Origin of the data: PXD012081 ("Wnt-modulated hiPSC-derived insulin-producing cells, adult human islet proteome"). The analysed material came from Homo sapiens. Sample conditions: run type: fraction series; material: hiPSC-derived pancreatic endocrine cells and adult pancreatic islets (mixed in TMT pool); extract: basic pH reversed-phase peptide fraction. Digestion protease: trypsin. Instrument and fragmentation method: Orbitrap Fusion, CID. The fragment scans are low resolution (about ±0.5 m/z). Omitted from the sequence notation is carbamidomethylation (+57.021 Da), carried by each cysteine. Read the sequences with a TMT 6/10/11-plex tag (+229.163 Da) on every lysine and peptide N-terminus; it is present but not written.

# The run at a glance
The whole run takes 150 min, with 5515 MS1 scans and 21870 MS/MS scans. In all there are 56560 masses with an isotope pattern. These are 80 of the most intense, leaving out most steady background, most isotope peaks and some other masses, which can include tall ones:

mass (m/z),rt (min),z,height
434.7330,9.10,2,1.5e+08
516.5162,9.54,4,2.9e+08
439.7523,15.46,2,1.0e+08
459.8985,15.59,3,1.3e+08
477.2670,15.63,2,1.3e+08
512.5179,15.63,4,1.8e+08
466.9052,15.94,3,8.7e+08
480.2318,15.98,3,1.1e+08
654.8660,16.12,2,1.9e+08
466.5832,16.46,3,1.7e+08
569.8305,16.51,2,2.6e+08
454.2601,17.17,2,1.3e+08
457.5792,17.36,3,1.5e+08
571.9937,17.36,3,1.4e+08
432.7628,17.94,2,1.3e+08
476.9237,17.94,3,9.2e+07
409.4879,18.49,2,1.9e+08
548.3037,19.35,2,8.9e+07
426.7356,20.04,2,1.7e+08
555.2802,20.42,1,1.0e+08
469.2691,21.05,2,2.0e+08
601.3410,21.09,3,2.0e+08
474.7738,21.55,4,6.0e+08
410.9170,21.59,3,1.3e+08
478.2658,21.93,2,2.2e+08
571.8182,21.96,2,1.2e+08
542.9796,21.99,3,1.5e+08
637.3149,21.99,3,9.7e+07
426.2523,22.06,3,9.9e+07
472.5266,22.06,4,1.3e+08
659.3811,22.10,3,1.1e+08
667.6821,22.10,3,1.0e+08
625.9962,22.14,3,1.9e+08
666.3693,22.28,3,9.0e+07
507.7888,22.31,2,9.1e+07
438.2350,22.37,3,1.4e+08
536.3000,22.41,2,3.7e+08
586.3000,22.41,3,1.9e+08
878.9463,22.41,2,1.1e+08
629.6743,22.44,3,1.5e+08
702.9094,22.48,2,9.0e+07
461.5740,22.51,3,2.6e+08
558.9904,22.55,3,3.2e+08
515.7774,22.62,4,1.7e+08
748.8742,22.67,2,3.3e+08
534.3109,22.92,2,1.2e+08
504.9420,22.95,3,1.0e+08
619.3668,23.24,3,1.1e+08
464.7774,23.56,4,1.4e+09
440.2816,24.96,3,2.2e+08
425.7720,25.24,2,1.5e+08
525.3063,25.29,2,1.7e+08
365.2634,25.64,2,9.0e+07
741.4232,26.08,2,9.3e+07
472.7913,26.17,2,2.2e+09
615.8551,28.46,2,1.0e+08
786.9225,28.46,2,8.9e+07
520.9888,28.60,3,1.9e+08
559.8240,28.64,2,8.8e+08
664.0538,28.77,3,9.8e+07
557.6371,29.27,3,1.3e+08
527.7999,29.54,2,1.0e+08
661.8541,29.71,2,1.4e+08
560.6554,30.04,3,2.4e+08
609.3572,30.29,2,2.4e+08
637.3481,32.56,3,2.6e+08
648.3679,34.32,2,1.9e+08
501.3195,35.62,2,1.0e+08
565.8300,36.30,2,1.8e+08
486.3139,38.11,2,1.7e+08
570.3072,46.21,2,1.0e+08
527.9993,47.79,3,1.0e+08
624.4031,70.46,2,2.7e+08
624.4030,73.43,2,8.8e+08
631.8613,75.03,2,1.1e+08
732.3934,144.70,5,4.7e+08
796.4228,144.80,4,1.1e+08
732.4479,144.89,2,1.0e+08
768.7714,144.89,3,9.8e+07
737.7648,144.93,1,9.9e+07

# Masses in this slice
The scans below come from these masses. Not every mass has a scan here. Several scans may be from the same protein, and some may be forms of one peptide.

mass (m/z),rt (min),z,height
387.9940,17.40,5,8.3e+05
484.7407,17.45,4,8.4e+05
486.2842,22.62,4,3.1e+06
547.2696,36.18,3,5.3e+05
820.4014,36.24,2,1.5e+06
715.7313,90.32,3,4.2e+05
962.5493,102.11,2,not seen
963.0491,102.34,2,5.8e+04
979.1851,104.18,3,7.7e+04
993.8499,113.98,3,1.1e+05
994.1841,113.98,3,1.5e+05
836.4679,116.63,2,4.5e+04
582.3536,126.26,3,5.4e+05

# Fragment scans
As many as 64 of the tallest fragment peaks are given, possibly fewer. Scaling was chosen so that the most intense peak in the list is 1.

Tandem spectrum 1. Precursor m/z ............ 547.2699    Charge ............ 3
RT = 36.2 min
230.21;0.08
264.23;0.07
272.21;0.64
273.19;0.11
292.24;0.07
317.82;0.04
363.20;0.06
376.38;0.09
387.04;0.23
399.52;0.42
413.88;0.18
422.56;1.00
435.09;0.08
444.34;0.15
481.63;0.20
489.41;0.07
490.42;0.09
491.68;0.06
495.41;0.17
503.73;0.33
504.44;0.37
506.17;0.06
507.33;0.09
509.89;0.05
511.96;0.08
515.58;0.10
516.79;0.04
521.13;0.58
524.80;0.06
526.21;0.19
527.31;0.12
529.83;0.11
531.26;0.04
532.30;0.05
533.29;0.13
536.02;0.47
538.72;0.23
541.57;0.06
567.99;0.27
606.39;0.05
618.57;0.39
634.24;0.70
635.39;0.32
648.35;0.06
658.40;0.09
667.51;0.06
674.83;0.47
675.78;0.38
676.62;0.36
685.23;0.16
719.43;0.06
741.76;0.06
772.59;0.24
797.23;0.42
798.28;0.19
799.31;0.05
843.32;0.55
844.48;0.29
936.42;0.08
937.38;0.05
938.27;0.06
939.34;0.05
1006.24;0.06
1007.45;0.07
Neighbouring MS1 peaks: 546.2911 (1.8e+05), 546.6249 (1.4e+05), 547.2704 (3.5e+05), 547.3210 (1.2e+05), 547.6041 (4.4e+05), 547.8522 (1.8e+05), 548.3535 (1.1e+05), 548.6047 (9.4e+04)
Peak identities: 272.21 [y2]; 317.82 [y5++]; 387.04 [y3]; 399.52 [y6++]; 422.56 [b6++]; 444.34 [b2]; 491.68 [y8++]; 503.73 [b7++]; 618.57 [b9-H2O++]; 634.24 [y5]; 635.39 [y5 isotope]; 658.40 [b4]; 685.23 [b10++]; 772.59 [b5]; 797.23 [y6]; 798.28 [y6 isotope]; 843.32 [b6]; 844.48 [b6 isotope]
Suggested sequence: TLVDNAYSCDPR (99%)
From: DnaJ homolog subfamily C member 2 (DNAJC2, Q99543)

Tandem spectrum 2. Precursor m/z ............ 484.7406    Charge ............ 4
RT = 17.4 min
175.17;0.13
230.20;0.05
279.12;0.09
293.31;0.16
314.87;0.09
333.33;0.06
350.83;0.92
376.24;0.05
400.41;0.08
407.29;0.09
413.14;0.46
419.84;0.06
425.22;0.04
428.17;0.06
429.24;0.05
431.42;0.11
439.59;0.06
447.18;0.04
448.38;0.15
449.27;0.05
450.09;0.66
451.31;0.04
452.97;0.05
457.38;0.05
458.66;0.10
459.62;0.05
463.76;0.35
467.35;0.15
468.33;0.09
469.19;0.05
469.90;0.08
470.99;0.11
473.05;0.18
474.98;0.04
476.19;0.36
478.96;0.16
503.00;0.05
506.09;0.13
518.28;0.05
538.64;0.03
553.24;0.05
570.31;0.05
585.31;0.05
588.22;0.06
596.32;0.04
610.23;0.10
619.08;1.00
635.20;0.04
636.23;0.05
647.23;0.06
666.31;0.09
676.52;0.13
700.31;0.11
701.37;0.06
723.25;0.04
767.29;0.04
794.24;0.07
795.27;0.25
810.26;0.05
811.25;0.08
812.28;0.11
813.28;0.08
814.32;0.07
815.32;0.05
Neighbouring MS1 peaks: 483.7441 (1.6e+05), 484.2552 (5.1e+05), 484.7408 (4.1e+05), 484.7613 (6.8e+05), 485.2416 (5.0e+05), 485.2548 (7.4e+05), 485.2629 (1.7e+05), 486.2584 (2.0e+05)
Peak identities: 175.17 [y1]; 293.31 [b3++]; 350.83 [b4++]; 413.14 [y10+++]; 448.38 [b2]; 449.27 [b2 isotope]; 463.76 [b6++]; 506.09 [y8++]; 570.31 [y9++]; 585.31 [b3]; 596.32 [y4]; 619.08 [y10++]; 676.52 [y11++]; 700.31 [b4]; 701.37 [b4 isotope]
Suggested sequence: AFHDPESAQQHFHR (99%)
From: E3 SUMO-protein ligase ZNF451 (ZNF451, Q9Y4E5)

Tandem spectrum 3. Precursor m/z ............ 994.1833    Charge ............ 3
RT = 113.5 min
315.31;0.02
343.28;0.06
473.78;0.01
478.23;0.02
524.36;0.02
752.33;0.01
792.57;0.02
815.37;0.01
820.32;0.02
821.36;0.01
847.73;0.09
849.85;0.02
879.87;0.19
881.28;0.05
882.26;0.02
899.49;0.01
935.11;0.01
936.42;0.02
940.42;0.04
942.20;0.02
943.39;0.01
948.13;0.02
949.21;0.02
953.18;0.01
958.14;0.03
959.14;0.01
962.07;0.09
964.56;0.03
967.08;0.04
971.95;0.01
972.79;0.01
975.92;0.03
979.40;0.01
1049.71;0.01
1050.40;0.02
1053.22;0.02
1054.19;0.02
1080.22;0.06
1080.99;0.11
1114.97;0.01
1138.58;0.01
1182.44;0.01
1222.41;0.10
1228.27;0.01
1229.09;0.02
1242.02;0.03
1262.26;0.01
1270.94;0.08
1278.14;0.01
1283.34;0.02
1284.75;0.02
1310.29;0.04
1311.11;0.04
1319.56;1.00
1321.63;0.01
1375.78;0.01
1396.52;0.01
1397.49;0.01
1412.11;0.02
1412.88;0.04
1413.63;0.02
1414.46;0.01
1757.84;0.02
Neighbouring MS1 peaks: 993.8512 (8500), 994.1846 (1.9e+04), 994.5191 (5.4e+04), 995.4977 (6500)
Peak identities: 315.31 [a1]; 343.28 [b1]; 847.73 [y20+++]; 879.87 [y21+++]; 881.28 [y7]; 882.26 [y7 isotope]; 964.56 [b13++]; 1053.22 [y9]; 1054.19 [y9 isotope]; 1080.99 [y16++]; 1222.41 [y19++]; 1270.94 [y20++]; 1319.56 [y21++]
Suggested sequence: LPPPADYN[Deamidated]KEITEGDEVEVYSR (60%); alternatively LPPPADYNKEITEGDEVEVYSR at M+1 (25%); alternatively other (15%)
From: RNA-binding protein FXR2 (FXR2, P51116), if the peptide is right

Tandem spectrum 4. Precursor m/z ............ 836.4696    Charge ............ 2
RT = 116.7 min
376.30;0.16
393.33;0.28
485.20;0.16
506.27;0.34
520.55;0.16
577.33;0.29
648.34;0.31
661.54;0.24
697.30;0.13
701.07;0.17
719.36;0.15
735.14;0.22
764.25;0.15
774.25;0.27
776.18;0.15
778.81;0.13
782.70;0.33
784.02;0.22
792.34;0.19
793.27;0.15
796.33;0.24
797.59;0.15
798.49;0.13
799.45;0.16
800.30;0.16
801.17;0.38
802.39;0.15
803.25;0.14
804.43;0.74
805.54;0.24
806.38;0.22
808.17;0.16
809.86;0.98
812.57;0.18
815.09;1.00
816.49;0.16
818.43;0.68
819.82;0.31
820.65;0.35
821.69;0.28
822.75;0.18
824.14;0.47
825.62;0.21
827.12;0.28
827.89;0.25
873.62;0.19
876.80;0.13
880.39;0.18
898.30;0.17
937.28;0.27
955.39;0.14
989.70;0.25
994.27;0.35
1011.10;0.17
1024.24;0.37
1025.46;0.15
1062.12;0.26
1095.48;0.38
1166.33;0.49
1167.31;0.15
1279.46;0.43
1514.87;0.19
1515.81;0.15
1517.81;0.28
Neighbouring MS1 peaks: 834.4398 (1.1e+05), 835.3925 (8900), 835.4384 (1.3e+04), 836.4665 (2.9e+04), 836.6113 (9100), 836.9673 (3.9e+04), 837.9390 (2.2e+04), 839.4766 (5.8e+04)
Peak identities: 393.33 [b1]; 506.27 [b2]; 577.33 [b3]; 648.34 [b4]; 735.14 [b5]; 774.25 [y7]; 880.39 [b6-H2O]; 898.30 [b6]; 937.28 [y8]; 1024.24 [y9]; 1095.48 [y10]; 1166.33 [y11]; 1167.31 [y11 isotope]; 1279.46 [y12]
Suggested sequence: YLAASYISQSLAR (99%)
From: Pleckstrin homology domain-containing family G member 2 (PLEKHG2, Q9H7P9)

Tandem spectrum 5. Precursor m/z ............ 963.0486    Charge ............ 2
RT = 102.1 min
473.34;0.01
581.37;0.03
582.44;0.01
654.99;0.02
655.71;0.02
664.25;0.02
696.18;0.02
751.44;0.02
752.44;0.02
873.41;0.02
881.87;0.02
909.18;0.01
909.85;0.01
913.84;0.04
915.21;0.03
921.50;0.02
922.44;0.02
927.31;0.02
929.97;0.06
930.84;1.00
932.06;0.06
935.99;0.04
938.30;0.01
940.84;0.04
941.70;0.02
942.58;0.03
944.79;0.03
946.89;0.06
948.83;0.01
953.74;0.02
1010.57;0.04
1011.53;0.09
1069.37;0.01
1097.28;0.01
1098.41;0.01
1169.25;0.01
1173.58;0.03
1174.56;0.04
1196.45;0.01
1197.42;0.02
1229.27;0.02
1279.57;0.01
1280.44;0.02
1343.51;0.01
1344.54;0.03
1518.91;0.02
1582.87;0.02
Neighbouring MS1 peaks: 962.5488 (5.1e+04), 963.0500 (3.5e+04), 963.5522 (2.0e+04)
Peak identities: 581.37 [y5]; 582.44 [y5 isotope]; 696.18 [b5]
Suggested sequence: LGPQASSQVVM[Oxidation]PPLVR at M+1 (40%); alternatively other (60%)
From: Transcriptional repressor p66-alpha (GATAD2A, Q86YP4), if the peptide is right

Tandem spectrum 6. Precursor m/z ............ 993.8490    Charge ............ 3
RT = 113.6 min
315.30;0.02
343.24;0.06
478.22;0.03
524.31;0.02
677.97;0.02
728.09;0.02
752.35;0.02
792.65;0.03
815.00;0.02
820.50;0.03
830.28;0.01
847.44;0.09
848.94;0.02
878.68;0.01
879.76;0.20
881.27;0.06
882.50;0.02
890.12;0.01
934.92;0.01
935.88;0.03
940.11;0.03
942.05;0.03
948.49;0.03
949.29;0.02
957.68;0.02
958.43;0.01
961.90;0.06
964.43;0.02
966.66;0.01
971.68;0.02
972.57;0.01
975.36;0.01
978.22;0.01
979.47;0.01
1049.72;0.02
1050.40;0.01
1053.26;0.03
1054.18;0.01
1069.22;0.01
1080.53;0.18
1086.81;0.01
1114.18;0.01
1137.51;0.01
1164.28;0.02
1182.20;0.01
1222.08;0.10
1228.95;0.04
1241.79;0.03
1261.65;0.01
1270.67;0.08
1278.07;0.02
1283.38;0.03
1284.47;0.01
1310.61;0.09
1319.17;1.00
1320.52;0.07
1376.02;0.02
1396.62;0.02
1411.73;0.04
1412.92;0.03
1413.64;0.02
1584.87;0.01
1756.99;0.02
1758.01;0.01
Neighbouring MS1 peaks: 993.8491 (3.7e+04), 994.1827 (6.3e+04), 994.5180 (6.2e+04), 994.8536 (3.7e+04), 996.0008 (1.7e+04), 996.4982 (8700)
Peak identities: 343.24 [b1]; 524.31 [y4]; 792.65 [b10++]; 820.50 [b6]; 847.44 [y20+++]; 879.76 [y21+++]; 881.27 [y7]; 942.05 [y14++]; 1049.72 [b15++]; 1053.26 [y9]; 1054.18 [y9 isotope]; 1080.53 [y16++]; 1222.08 [y19++]; 1228.95 [b18++]; 1270.67 [y20++]; 1283.38 [y11]; 1284.47 [y11 isotope]; 1310.61 [y21-NH3++ or y21-H2O++]; 1319.17 [y21++]
Suggested sequence: LPPPADYNKEITEGDEVEVYSR (99%)
From: RNA-binding protein FXR2 (FXR2, P51116)

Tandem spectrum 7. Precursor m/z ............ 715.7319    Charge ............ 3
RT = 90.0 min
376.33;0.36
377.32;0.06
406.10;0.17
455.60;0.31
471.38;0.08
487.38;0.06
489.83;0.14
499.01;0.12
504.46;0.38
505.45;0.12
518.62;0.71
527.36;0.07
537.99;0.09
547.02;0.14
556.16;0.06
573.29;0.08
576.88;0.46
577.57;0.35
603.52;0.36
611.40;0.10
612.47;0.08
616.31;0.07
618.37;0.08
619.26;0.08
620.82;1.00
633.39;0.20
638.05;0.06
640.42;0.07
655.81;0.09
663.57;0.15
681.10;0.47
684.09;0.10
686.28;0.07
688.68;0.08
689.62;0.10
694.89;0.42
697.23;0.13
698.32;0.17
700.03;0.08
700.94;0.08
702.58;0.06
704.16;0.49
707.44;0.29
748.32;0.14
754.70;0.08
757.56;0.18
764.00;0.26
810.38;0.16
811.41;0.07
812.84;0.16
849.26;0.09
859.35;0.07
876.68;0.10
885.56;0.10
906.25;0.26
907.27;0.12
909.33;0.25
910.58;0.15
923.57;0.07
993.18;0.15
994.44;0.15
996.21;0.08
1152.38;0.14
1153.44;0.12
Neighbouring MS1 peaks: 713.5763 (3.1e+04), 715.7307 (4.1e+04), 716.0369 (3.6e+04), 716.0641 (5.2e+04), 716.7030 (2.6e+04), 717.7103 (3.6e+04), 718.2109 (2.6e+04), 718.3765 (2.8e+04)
Peak identities: 376.33 [y1]; 377.32 [y1 isotope]; 471.38 [b3]; 489.83 [b8-H2O++]; 499.01 [b8++]; 504.46 [y2]; 505.45 [y2 isotope]; 527.36 [b9++]; 547.02 [y8++]; 576.88 [b10++]; 611.40 [b11-H2O++]; 616.31 [y3-NH3]; 619.26 [y10++]; 620.82 [b11++]; 633.39 [y3]; 697.23 [b5]; 810.38 [b6]; 811.41 [b6 isotope]; 849.26 [y5]; 885.56 [b16++]; 906.25 [y6]; 907.27 [y6 isotope]; 909.33 [b7 or y16++]; 1152.38 [b10]; 1153.44 [b10 isotope]
Suggested sequence: VAAPEIVSGVSGESEQK (99%)
From: Nuclear valosin-containing protein-like (NVL, O15381)

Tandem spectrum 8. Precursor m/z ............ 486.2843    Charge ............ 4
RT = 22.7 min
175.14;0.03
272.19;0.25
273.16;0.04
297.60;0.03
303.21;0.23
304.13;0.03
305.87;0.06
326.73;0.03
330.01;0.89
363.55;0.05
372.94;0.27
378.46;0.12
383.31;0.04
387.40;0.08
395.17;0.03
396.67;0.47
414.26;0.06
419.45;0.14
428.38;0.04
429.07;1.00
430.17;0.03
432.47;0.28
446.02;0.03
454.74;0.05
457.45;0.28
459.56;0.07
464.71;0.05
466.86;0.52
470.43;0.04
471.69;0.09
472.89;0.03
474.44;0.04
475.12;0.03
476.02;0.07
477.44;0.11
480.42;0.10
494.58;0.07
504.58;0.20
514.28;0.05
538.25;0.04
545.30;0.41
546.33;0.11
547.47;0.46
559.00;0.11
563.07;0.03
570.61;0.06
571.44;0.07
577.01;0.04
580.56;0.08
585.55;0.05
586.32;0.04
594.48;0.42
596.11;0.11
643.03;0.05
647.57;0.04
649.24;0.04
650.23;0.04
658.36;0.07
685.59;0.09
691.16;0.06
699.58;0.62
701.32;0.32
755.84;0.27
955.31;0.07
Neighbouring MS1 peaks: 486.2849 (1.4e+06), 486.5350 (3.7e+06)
Peak identities: 175.14 [y1]; 303.21 [y2]; 330.01 [y5++]; 378.46 [y6++]; 396.67 [b6+++]; 429.07 [b7+++]; 432.47 [y3]; 466.86 [b8+++]; 504.58 [b9+++]; 545.30 [y4]; 546.33 [y4 isotope]; 547.47 [b10+++]; 559.00 [b5++]; 594.48 [b6++]; 643.03 [b7++]; 658.36 [y5]; 699.58 [b8++]; 755.84 [b9++ or y6]
Suggested sequence: KREDEAPILEQR (99%)
From: Zinc finger MYM-type protein 3 (ZMYM3, Q14202)

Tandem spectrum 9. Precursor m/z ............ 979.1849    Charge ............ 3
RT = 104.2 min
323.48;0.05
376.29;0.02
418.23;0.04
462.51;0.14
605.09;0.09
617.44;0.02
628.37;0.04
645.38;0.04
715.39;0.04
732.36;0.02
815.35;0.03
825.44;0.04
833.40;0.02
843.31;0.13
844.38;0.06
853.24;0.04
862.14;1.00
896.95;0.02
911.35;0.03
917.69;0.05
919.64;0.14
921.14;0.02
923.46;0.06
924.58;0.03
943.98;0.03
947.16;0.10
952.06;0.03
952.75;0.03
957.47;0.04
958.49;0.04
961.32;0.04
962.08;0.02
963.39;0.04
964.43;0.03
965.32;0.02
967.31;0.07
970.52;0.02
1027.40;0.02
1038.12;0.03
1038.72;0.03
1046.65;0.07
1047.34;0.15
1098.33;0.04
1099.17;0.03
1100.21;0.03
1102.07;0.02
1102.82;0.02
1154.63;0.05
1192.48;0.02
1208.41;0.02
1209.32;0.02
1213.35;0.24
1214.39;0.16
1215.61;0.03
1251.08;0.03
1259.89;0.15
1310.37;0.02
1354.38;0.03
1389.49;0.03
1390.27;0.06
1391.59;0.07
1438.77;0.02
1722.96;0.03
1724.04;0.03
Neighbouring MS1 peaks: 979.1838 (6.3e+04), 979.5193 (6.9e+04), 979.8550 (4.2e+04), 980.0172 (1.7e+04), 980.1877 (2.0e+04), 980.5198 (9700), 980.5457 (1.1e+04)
Peak identities: 376.29 [y1]; 418.23 [b2]; 462.51 [y5++]; 605.09 [y8++]; 645.38 [y3]; 715.39 [b5]; 825.44 [b6-H2O]; 833.40 [y12++]; 843.31 [b6]; 844.38 [b6 isotope]; 862.14 [y13++]; 919.64 [y14++]; 1027.40 [b8]; 1047.34 [y17++]; 1098.33 [b9]; 1099.17 [b9 isotope]; 1154.63 [y19++]; 1213.35 [b10]; 1214.39 [b10 isotope]; 1259.89 [y21++]; 1310.37 [y22++]; 1438.77 [y10]; 1722.96 [y13]; 1724.04 [y13 isotope]
Suggested sequence: STPLSQPSAN[Deamidated]GVQTEGLDYDRLK (99%)
From: Protein enabled homolog (ENAH, Q8N8S7)

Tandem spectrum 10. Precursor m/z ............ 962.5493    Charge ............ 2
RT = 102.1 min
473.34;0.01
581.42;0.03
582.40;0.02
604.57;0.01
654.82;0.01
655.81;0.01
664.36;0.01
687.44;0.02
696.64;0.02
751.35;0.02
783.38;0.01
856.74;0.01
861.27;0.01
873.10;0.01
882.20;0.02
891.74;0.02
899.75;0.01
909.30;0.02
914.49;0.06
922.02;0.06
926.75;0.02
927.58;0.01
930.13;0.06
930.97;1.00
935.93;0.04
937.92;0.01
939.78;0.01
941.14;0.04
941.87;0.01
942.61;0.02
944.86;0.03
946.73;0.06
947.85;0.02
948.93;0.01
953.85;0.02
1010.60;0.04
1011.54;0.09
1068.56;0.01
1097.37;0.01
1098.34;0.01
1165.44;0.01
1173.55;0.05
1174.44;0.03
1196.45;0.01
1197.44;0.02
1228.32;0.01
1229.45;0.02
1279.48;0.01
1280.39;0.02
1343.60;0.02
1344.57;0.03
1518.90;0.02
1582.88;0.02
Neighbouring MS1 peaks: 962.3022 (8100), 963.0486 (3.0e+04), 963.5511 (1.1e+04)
Peak identities: 581.42 [y5]; 696.64 [b5]; 926.75 [y8]; 927.58 [y8 isotope]; 953.85 [precursor-H2O++]
Suggested sequence: LGPQASSQVVM[Oxidation]PPLVR (90%)
From: Transcriptional repressor p66-alpha (GATAD2A, Q86YP4)

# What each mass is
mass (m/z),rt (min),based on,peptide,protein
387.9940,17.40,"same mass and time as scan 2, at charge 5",AFHDPESAQQHFHR,ZNF451
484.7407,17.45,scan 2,AFHDPESAQQHFHR,ZNF451
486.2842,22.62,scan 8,KREDEAPILEQR,ZMYM3
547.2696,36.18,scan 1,TLVDNAYSCDPR,DNAJC2
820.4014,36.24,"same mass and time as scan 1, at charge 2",TLVDNAYSCDPR,DNAJC2
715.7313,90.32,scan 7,VAAPEIVSGVSGESEQK,NVL
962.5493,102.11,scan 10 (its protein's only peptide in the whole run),LGPQASSQVVM[Oxidation]PPLVR,GATAD2A (rests on one peptide)
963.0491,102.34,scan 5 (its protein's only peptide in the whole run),LGPQASSQVVM[Oxidation]PPLVR at M+1 (only a guess),"GATAD2A, if the peptide is right (rests on one peptide)"
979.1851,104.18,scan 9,STPLSQPSAN[Deamidated]GVQTEGLDYDRLK,ENAH
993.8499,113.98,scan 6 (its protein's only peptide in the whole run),LPPPADYNKEITEGDEVEVYSR,FXR2 (rests on one peptide)
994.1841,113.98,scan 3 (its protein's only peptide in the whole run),LPPPADYN[Deamidated]KEITEGDEVEVYSR (uncertain),"FXR2, if the peptide is right (rests on one peptide)"
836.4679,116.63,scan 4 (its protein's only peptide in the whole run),YLAASYISQSLAR,PLEKHG2 (rests on one peptide)
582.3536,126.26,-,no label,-